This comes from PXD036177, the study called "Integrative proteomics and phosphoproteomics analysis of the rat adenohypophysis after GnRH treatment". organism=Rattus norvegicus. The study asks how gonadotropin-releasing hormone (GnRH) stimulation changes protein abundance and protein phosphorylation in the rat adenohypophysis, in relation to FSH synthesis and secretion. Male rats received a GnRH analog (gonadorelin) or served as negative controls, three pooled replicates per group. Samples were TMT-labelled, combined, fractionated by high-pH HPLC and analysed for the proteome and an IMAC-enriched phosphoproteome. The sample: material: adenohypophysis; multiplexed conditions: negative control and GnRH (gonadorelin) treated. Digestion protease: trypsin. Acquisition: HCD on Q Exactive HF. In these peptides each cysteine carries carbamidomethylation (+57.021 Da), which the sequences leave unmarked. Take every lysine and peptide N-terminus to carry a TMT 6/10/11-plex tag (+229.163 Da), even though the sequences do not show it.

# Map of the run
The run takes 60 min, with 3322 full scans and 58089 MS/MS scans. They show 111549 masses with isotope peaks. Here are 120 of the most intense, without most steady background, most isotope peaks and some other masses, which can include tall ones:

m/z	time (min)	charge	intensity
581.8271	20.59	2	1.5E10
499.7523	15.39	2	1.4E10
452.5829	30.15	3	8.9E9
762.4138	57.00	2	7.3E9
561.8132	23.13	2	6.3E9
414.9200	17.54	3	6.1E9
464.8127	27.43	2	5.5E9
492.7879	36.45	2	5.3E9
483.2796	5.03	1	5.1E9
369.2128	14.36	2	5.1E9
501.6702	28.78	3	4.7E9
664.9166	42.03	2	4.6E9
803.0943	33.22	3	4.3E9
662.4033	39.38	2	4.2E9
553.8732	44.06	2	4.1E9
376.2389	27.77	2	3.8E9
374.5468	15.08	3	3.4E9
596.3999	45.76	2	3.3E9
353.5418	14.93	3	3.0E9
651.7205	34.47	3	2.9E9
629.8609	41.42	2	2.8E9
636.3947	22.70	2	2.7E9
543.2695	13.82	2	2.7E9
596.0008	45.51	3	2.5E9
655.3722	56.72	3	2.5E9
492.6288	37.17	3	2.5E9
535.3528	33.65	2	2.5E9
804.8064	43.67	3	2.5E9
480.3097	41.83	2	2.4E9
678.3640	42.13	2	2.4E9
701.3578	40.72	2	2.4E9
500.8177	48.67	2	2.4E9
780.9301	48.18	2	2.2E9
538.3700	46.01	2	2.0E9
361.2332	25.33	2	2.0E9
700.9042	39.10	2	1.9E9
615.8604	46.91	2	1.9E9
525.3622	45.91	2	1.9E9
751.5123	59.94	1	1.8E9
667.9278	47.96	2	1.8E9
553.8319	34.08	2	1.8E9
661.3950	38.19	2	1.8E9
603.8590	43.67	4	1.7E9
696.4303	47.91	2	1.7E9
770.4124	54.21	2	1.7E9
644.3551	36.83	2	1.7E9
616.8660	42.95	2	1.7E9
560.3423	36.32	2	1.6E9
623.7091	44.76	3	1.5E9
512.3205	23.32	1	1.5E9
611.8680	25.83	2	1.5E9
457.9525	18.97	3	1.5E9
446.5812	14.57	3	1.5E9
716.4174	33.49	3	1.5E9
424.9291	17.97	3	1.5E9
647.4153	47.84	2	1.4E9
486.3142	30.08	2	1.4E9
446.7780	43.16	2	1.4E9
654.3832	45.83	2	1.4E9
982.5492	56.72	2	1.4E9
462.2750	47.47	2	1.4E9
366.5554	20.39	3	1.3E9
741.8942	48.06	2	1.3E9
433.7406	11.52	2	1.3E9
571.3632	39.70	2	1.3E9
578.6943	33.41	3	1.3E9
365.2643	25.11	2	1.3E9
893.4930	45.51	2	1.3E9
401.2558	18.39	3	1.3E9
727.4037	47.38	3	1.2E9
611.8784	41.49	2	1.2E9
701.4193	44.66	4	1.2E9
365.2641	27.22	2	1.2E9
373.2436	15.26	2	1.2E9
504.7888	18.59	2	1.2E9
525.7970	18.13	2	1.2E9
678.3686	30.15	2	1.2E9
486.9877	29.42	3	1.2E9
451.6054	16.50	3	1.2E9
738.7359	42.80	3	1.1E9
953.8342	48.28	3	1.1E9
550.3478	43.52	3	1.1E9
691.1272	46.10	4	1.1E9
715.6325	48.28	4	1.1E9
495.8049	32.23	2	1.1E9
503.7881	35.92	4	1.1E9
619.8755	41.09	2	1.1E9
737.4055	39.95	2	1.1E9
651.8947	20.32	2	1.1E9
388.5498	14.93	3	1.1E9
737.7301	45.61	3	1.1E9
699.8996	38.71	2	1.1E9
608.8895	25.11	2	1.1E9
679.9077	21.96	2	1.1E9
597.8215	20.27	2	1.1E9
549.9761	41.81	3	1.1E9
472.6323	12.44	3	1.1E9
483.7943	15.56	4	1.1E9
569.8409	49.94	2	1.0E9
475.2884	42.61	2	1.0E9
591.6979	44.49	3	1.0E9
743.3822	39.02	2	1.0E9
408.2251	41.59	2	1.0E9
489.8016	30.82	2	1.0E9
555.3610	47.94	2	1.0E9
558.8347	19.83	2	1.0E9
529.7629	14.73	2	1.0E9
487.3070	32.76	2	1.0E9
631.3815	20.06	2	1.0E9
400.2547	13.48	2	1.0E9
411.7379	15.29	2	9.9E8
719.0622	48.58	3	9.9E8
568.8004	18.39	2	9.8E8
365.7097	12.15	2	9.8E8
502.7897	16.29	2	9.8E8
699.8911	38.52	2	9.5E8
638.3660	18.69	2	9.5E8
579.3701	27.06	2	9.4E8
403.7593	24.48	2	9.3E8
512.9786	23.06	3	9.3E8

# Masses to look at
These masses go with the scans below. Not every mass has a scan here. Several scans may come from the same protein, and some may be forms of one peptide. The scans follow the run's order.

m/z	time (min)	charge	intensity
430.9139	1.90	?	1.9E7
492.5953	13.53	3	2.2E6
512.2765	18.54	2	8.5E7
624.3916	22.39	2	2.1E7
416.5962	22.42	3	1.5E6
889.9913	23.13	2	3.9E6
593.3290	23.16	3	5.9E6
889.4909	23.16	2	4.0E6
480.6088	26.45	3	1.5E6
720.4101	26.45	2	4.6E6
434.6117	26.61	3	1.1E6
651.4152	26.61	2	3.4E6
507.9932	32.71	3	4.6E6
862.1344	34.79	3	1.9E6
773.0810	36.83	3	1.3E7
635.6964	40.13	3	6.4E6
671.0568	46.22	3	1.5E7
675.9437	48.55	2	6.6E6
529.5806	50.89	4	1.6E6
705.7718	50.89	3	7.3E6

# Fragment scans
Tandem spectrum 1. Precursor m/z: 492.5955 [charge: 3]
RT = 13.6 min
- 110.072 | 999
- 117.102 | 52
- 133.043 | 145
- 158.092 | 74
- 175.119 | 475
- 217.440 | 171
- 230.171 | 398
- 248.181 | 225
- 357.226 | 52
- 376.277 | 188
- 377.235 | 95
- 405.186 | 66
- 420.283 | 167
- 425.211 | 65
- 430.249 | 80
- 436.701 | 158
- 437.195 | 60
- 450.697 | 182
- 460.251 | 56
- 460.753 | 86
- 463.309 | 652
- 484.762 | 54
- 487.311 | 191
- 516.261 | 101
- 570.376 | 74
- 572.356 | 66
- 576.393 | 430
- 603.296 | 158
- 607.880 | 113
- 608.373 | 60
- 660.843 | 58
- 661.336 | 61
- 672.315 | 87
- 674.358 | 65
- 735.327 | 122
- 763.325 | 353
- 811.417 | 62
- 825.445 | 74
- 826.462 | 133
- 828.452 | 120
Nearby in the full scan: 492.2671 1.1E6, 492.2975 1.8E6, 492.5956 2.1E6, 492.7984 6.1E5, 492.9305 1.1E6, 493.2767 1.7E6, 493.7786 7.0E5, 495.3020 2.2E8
Peak identities: y1+ +K 376.277, y2+ +S 463.309, y3+ +L 576.393, y4++ +H 357.226, b3+ +DGN 516.261, b4+ +S 603.296, b5+ +C 763.325, b6++ +H 450.697, a5+ 735.327, Imm-H 110.072, Imm-C(cam) 133.043, cleaved tag 230.171
Best candidate: DGNSCHLSK
Match confidence: 99%
Alternatives: none close
Source protein: Protein S100-A11 (S100a11, Q6B345)

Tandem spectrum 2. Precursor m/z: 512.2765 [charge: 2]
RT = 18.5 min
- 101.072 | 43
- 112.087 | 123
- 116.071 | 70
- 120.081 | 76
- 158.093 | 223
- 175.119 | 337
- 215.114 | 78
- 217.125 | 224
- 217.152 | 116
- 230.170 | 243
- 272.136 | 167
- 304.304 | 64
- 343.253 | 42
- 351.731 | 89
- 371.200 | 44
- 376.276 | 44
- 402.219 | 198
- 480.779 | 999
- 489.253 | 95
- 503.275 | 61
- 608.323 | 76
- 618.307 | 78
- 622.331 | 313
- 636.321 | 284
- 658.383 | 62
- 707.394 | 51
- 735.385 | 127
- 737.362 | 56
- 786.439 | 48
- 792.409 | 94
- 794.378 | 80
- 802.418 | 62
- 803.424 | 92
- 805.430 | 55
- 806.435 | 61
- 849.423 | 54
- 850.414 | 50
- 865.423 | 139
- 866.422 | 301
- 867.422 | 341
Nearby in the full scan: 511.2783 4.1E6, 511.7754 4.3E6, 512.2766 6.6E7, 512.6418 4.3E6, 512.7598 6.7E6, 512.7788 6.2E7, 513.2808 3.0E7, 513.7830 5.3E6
Peak identities: y1+ +R 175.119, y6+ 622.331, y7+ +D 737.362, b2+ +GD 402.219, b3+ +S 489.253, b4+ +F 636.321, b5+ +V 735.385, b6+ +G 792.409, b7+ +G 849.423, y1-NH3+ 158.093, y2-NH3+ 215.114, y3-NH3+ 272.136, y4-NH3+ 371.200, b4-H2O+ 618.307, a4+ 608.323, a5+ 707.394, prec-H2O++ 503.275, Imm-R-NH3 112.087, Imm-F 120.081, cleaved tag 230.170
Best candidate: GDSFVGGR
Match confidence: 99%
Alternatives: none close
Source protein: Succinate-semialdehyde dehydrogenase, mitochondrial (Aldh5a1, P51650)

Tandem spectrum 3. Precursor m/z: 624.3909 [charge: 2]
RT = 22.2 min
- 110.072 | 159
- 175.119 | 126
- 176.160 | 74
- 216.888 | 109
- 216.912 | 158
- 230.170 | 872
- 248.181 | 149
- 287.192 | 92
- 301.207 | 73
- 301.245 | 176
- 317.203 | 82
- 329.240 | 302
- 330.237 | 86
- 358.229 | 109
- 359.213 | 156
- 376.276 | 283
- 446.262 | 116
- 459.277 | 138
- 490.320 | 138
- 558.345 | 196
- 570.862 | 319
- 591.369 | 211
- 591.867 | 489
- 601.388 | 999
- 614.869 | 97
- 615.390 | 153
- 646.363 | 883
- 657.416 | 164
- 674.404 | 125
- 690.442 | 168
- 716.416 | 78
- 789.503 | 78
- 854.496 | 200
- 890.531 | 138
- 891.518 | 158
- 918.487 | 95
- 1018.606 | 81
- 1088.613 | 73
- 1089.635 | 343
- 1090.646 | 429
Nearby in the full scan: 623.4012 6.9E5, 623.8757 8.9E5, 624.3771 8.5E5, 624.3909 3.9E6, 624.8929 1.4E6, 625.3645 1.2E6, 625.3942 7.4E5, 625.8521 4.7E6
Peak identities: y1+ +K 376.276, y3+ +GG 490.320, y4+ +T 591.369, y5+ +V 690.442, y6+ +V 789.503, b1+ +G 287.192, b2+ +A 358.229, b3+ +T 459.277, b4+ +V 558.345, b5+ +V 657.416, b8-H2O+ 854.496, a2+ 330.237, prec-H2O++ 615.390, cleaved tag 230.170
Best candidate: GATVVTGGK
Match confidence: 99%
Alternatives: none close
Source protein: Succinate-semialdehyde dehydrogenase, mitochondrial (Aldh5a1, P51650)

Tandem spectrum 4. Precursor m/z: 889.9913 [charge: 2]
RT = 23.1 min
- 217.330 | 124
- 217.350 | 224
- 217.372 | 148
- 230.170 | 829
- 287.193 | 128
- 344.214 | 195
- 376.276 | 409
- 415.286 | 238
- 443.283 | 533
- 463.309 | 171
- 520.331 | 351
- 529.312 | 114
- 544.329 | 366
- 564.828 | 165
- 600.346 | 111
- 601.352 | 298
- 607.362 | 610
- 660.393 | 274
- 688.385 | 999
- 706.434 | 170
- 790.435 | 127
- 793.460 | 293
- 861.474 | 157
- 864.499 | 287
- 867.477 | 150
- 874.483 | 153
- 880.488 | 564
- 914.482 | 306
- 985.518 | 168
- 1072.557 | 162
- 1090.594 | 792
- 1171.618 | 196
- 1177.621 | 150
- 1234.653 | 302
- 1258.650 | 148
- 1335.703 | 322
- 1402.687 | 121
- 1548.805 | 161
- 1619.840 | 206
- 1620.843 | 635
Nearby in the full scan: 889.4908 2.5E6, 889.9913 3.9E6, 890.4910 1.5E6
Peak identities: y1+ +K 376.276, y2+ +S 463.309, y3+ +G 520.331, y4+ +S 607.362, y5+ +V 706.434, y6+ +S 793.460, y7+ +A 864.499, y9+ +PE 1090.594, y10+ +S 1177.621, y11+ +G 1234.653, y12+ +T 1335.703, b1+ +G 287.193, b2+ +G 344.214, b3+ +V 443.283, b4+ +T 544.329, b5+ +G 601.352, b6+ +S 688.385, b8+ +PE 914.482, b9+ +A 985.518, b10+ +S 1072.557, b11+ +V 1171.618, b12+ +S 1258.650, b14+ +GS 1402.687, a3+ 415.286, a6+ 660.393, prec-H2O++ 880.488, cleaved tag 230.170
Best candidate: GGVTGSPEASVSGSK with an M+1 precursor
Match confidence: 99%
Alternatives: none close
Source protein: AHNAK nucleoprotein (Ahnak, A0ABK0LFP9)

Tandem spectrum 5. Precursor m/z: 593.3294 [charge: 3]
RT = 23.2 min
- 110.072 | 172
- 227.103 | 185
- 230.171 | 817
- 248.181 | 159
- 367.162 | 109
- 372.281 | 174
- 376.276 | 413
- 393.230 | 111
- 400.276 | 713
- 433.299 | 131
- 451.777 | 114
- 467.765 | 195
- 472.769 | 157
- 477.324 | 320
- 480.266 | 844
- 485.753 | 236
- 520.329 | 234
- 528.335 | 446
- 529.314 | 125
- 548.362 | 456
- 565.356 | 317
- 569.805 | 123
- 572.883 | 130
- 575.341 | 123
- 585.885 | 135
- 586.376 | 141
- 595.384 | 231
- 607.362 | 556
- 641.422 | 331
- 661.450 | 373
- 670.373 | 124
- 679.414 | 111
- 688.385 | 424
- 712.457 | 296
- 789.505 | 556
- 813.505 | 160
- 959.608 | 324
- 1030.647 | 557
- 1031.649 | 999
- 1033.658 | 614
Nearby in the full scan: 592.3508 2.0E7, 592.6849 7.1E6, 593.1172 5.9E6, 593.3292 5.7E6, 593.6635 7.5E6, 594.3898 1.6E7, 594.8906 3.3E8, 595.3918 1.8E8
Peak identities: y1+ +K 376.276, y3+ +GS 520.329, y4+ +S 607.362, b6+ 688.385, b6-H2O+ 670.373, cleaved tag 230.171
Best candidate: GGVTGSPEASVSGSK
Match confidence: 90%
Alternatives: none close
Source protein: AHNAK nucleoprotein (Ahnak, A0ABK0LFP9)

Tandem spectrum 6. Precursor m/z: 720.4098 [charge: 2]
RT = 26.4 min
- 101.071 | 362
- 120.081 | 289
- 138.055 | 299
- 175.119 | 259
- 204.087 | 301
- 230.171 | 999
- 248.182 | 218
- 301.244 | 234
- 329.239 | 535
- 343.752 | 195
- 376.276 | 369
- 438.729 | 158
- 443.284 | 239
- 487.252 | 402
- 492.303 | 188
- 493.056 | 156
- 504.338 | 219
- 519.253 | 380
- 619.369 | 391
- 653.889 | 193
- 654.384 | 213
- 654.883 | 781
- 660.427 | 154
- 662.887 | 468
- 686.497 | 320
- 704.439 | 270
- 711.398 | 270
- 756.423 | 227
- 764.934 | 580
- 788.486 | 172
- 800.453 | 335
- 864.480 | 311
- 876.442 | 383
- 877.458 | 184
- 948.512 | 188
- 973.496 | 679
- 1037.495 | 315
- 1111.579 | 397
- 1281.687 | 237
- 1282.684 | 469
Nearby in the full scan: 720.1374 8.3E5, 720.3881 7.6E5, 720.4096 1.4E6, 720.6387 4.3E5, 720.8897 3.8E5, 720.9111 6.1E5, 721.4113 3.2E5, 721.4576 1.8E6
Peak identities: y1+ +K 376.276, y2+ +Q 504.338, y4+ +GV 660.427, y6+ +GA 788.486, y7+ +C 948.512, y8+ +Y 1111.579, b1+ +V 329.239, b2+ +Y 492.303, a1+ 301.244, prec-H2O++ 711.398, Imm-Q 101.071, cleaved tag 230.171
Best candidate: VYCGAGVQK
Match confidence: 99%
Alternatives: none close
Source protein: Protein-L-isoaspartate (D-aspartate) O-methyltransferase domain containing 2 (Predicted), isoform CRA_b (Pcmtd2, A6KLV7)

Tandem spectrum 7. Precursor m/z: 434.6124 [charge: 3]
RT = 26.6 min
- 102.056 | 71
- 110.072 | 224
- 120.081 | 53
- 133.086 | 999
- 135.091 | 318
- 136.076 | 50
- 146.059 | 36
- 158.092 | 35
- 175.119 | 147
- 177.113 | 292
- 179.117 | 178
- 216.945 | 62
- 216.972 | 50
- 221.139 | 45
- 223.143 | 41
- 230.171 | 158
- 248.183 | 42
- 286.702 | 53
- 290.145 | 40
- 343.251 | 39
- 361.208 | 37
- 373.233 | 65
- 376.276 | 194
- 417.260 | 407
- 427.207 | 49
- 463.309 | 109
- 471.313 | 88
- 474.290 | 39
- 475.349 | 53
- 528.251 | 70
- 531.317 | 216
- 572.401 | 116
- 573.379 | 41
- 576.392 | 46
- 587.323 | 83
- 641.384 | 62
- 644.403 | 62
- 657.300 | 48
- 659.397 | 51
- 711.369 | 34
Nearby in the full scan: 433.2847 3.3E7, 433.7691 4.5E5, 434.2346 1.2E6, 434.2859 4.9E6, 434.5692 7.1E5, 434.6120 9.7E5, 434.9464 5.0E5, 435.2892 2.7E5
Peak identities: y1+ +K 376.276, y2+ +V 475.349, y3+ +P 572.401, y3++ 286.702, b1+ +I 343.251, b4+ +TQS 659.397, b4-H2O+ 641.384, cleaved tag 230.171
Best candidate: ITQSAPVK
Match confidence: 90%
Alternatives: none close
Source protein: Transcriptional coactivator YAP1 (Yap1, Q2EJA0)

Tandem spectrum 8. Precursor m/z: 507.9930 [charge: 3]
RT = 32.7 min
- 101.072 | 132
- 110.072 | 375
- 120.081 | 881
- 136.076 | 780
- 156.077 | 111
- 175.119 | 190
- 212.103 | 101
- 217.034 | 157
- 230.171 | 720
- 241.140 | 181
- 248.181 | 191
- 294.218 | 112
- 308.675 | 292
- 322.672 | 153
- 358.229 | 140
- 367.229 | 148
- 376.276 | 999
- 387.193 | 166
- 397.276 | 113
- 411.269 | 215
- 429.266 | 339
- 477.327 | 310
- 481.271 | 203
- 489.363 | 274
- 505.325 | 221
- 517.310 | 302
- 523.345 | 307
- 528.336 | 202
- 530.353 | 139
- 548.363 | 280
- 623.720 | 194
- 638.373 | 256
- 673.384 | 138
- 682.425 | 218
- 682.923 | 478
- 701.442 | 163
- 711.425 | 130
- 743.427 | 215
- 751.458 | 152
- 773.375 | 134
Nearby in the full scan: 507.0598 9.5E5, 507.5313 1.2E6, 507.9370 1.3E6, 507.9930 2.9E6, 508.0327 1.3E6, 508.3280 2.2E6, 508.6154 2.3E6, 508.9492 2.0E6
Peak identities: y1+ +K 376.276, y2+ +L 489.363, y4+ +PD 701.442, b1++ +K 294.218, b3++ +FS 411.269, b5++ +PD 517.310, Imm-F 120.081, cleaved tag 230.171
Best candidate: KFSPDLK
Match confidence: 90%
Alternatives: KSPFDIK (5%)
More than one peptide fits the precursor and some of the fragments.
Source protein: Microprocessor complex subunit DGCR8 (Dgcr8, A6JSH6)

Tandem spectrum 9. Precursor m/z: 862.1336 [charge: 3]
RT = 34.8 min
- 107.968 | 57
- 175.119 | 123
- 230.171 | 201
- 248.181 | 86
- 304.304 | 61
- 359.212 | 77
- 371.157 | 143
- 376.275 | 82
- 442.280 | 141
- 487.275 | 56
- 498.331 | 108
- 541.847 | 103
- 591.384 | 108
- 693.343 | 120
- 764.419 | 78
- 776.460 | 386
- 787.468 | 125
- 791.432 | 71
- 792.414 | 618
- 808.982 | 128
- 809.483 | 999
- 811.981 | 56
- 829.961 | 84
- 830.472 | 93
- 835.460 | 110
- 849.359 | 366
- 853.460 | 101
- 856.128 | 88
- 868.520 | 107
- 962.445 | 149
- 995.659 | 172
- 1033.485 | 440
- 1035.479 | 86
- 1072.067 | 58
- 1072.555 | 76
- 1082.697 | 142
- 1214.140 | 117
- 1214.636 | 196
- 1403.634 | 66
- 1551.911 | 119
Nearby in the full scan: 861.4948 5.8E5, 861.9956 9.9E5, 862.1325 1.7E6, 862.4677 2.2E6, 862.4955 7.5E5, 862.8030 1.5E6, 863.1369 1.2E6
Peak identities: y1+ +R 175.119, y4+ +PLG 442.280, y7+ +PVK 995.659, y7++ 498.331, y8+ +S 1082.697, y8++ 541.847, y9++ +V 591.384, y13+ 1551.911, y13++ 776.460, y14++ +A 811.981, y15++ +L 868.520, b1+ +E 359.212, b2+ +Q 487.275, b5+ +SCD 849.359, b6+ +L 962.445, b7+ +A 1033.485, b11+ 1403.634, b16++ 1072.067, prec-H2O+++ 856.128, internal PSGE 371.157, cleaved tag 230.171
Best candidate: EQSCDLAPSGEVSPVKPLGR
Match confidence: 99%
Alternatives: none close
Source protein: Microprocessor complex subunit DGCR8 (Dgcr8, A6JSH6)

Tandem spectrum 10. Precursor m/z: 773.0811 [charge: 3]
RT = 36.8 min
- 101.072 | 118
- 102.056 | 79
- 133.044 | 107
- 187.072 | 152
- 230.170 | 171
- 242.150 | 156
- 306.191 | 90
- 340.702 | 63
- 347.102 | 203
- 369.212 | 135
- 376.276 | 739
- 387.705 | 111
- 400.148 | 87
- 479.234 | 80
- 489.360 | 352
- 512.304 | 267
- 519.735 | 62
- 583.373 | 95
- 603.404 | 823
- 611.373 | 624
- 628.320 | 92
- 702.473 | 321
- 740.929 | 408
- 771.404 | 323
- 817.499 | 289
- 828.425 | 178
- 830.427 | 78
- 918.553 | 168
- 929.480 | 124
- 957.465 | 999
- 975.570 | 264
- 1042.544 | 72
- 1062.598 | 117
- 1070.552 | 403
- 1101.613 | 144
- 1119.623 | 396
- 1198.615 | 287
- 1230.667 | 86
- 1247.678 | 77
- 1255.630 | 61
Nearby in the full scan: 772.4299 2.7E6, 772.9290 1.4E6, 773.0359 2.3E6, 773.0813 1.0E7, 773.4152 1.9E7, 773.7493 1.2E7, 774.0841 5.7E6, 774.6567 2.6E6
Peak identities: y1+ +K 376.276, y2+ +L 489.360, y3+ +N 603.404, y4+ +V 702.473, y5+ +D 817.499, y6+ +T 918.553, y7+ +G 975.570, y8+ +S 1062.598, y9+ +G 1119.623, y10+ +Q 1247.678, b3+ +GPQ 512.304, b4+ +V 611.373, b5+ +C 771.404, b6+ +G 828.425, b7+ +E 957.465, b8+ +L 1070.552, b9+ +Q 1198.615, b10+ +G 1255.630, y9-H2O+ 1101.613, a4+ 583.373, internal GE 187.072, internal LQ 242.150, internal CGE 347.102, Imm-Q 101.072, Imm-E 102.056, Imm-C(cam) 133.044, cleaved tag 230.170
Best candidate: GPQVCGELQGSGTDVNLK
Match confidence: 99%
Alternatives: none close
Source protein: AHNAK nucleoprotein (Ahnak, A0ABK0LFP9)

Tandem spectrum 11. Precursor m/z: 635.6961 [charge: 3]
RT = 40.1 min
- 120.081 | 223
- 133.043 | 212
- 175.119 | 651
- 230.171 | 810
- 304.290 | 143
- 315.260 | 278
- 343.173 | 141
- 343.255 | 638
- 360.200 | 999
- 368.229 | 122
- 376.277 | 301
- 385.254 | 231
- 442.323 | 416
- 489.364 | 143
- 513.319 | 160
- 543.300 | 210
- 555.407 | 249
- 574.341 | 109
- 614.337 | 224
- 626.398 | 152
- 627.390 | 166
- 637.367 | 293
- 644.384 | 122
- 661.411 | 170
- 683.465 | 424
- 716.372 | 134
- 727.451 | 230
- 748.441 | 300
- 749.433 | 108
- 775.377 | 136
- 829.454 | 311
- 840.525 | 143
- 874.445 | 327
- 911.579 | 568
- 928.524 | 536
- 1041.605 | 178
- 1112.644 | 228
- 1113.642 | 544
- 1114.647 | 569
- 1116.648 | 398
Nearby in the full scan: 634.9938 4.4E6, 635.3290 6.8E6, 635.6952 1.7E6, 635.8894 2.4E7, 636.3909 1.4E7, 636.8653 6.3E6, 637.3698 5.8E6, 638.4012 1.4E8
Peak identities: y1+ +K 376.277, y2+ +I 489.364, y4+ +GD 661.411, y5+ +S 748.441, b4+ 574.341, b7+ +QGD 874.445, y4-NH3+ 644.384, cleaved tag 230.171
Best candidate: GSSLQGDLAVSGDIK
Match confidence: 90%
Alternatives: none close
Source protein: AHNAK nucleoprotein (Ahnak, A0ABK0LFP9)
Another precursor seems to contribute: IVLQIDNAR, 2+, precursor 635.89. Ions: y1+ 175.119, y3+ 360.200, b2+ 442.323, b3+ 555.407, b4+ 683.465, y6+ 716.372, y7+ 829.454, b6+ 911.579, y8+ 928.524

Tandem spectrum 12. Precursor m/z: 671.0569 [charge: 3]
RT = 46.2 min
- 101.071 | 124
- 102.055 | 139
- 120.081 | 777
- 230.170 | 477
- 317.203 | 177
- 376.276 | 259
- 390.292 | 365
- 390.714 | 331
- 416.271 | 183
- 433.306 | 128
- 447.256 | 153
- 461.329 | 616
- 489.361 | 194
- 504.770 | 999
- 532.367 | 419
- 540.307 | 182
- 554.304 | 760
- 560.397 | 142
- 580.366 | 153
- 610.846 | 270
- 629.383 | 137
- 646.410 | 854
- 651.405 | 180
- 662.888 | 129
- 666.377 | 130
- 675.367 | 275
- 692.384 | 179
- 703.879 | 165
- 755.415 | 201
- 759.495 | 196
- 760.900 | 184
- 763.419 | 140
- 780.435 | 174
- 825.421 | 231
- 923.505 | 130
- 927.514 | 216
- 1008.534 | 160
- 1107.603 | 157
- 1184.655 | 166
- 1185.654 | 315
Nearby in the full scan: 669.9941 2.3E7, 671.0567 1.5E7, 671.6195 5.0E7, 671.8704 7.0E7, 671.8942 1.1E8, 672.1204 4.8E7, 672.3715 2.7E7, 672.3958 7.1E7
Peak identities: y1+ +K 376.276, y2+ +L 489.361, y3+ +A 560.397, b5+ 755.415, b7-H2O+ 923.505, cleaved tag 230.170
Best candidate: VPDVDVSVAGPDAALK
Match confidence: 90%
Alternatives: none close
Source protein: AHNAK nucleoprotein (Ahnak, A0ABK0LFP9)
Another precursor seems to contribute: SVFEAFGK, 2+, precursor 671.89. Ions: b2+ 416.271, y3+ 580.366, y4+ 651.405, b4+ 692.384, b5+ 763.419, y6+ 927.514

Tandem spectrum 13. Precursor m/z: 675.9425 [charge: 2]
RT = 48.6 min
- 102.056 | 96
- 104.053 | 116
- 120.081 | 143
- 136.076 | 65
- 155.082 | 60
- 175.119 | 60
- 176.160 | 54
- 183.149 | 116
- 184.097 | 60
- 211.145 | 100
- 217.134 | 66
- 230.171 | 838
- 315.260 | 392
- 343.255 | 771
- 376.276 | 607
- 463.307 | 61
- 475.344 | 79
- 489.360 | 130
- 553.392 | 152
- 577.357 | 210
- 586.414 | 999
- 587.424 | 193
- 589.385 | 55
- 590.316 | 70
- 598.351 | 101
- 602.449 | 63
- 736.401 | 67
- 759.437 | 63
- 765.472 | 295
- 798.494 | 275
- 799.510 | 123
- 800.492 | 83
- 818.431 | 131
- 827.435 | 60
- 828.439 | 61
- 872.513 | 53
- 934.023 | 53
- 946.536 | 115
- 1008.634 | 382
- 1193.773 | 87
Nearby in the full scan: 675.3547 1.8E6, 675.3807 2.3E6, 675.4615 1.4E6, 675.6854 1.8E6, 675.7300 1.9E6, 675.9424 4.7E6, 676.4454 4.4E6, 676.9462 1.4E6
Peak identities: y1+ +K 376.276, y2+ +L 489.360, y3+ +P 586.414, y5+ +PD 798.494, y7+ +PL 1008.634, b1+ +L 343.255, b3+ +PL 553.392, b5+ +PD 765.472, a1+ 315.260, internal PL-CO 183.149, internal PL 211.145, cleaved tag 230.171
Best candidate: LPLPDPLK
Match confidence: 75%
Alternatives: LPLPDPIK (20%)
The sequence fits with Ile and with Leu.
Source protein: Protein-L-isoaspartate (D-aspartate) O-methyltransferase domain containing 2 (Predicted), isoform CRA_b (Pcmtd2, A6KLV7)
Another precursor seems to contribute: VTCVEMEPLAEYVVR, 3+, precursor 675.35. Ions: y1+ 175.119, b3+ 590.316, y6+ 736.401, b5+ 818.431, y8+ 946.536

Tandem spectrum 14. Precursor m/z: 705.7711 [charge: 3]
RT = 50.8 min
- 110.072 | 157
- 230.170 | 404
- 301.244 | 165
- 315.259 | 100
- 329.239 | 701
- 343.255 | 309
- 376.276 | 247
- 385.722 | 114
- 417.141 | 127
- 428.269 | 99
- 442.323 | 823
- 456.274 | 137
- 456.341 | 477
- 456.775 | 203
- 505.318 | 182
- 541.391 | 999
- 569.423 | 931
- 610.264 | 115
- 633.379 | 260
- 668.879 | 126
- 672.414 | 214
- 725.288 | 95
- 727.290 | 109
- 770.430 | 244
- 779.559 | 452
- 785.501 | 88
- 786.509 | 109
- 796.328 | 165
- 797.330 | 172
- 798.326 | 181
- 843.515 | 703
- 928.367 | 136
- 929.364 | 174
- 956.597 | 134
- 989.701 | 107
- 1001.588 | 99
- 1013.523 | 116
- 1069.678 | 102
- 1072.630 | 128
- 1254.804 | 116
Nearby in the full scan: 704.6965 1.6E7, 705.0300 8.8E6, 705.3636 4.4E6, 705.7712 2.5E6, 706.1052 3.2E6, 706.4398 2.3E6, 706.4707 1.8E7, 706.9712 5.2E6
Peak identities: y1+ +K 376.276, y2+ +E 505.318, y3+ +Q 633.379, y4+ +H 770.430, y4++ 385.722, y6+ +NE 1013.523, y9++ +PIL 668.879, b1+ +I 343.255, b2+ +L 456.341, b3+ +L 569.423, b5+ +PL 779.559, b7+ +PI 989.701, a1+ 315.259, Imm-H 110.072, cleaved tag 230.170
Best candidate: ILLPLPILNEHQEK
Match confidence: 99%
Alternatives: none close
Source protein: XIAP associated factor 1 (Xaf1, A0ABK0M5E1)

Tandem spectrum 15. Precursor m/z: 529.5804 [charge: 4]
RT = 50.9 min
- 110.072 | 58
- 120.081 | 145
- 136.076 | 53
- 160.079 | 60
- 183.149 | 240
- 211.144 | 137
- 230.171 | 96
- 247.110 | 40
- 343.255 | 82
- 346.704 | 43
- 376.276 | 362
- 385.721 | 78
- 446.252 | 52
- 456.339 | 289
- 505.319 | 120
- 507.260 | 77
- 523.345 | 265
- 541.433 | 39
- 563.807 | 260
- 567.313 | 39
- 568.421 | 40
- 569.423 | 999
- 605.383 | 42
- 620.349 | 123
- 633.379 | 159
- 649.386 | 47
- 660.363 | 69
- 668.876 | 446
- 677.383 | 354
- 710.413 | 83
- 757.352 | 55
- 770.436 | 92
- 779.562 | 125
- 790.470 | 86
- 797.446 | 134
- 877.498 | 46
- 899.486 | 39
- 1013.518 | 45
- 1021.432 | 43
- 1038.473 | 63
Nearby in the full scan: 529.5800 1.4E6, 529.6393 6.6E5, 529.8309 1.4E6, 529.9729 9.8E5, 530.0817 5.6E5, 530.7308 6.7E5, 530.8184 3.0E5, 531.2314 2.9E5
The same neutral mass as scan 14, at another charge and at about the same time. The peaks in common include that scan's b5+, y1+, y2+, y3+, y4+, y4++, y6+ and y9++.
Peak identities: y1+ +K 376.276, y2+ +E 505.319, y3+ +Q 633.379, y4+ +H 770.436, y4++ 385.721, y5+ +E 899.486, y6+ +N 1013.518, y6++ 507.260, y7++ +L 563.807, y8++ +I 620.349, y9++ +P 668.876, y9+++ 446.252, b1+ +I 343.255, b2+ +L 456.339, b3+ +L 569.423, b5+ +PL 779.562, y9-NH3++ 660.363, a3+ 541.433, internal LP-CO 183.149, internal LP 211.144, internal PILNE 567.313, Imm-H 110.072, cleaved tag 230.171
Best candidate: ILLPLPILNEHQEK
Match confidence: 99%
Alternatives: none close
Source protein: XIAP associated factor 1 (Xaf1, A0ABK0M5E1)

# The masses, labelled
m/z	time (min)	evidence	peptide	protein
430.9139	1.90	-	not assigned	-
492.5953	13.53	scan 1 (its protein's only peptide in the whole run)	DGNSCHLSK	S100a11 (rests on one peptide)
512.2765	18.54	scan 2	GDSFVGGR	Aldh5a1
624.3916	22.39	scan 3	GATVVTGGK	Aldh5a1
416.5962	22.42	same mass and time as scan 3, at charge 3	GATVVTGGK	Aldh5a1
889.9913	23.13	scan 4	GGVTGSPEASVSGSK with an M+1 precursor	Ahnak
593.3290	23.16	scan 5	GGVTGSPEASVSGSK	Ahnak
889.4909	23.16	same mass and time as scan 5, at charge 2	GGVTGSPEASVSGSK	Ahnak
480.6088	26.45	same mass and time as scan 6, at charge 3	VYCGAGVQK	Pcmtd2
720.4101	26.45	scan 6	VYCGAGVQK	Pcmtd2
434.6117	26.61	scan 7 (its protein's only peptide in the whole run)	ITQSAPVK	Yap1 (rests on one peptide)
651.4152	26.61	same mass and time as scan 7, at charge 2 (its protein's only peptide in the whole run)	ITQSAPVK	Yap1 (rests on one peptide)
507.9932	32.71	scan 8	KFSPDLK	Dgcr8
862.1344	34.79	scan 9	EQSCDLAPSGEVSPVKPLGR	Dgcr8
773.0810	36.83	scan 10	GPQVCGELQGSGTDVNLK	Ahnak
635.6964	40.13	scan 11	GSSLQGDLAVSGDIK	Ahnak
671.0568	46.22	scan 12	VPDVDVSVAGPDAALK	Ahnak
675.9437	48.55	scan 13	LPLPDPLK (I or L uncertain)	Pcmtd2
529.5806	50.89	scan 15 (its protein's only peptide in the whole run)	ILLPLPILNEHQEK	Xaf1 (rests on one peptide)
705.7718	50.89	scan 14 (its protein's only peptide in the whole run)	ILLPLPILNEHQEK	Xaf1 (rests on one peptide)

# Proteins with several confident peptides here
- Scans 2 and 3: 2 peptides of Succinate-semialdehyde dehydrogenase, mitochondrial (Aldh5a1, P51650). These scans cover residues 49-56 and 391-399 of its 523 residues.
- Scans 4, 5, 10, 11 and 12: 4 peptides of AHNAK nucleoprotein (Ahnak, A0ABK0LFP9). These scans cover residues 4859-4874, 5169-5183, 5228-5245 and 5521-5535 of its 5678 residues.
- Scans 6 and 13: 2 peptides of Protein-L-isoaspartate (D-aspartate) O-methyltransferase domain containing 2 (Predicted), isoform CRA_b (Pcmtd2, A6KLV7). These scans cover residues 163-171 and 343-350 of its 359 residues.
- Scans 8 and 9: 2 peptides of Microprocessor complex subunit DGCR8 (Dgcr8, A6JSH6). These scans cover residues 107-113 and 365-384 of its 773 residues.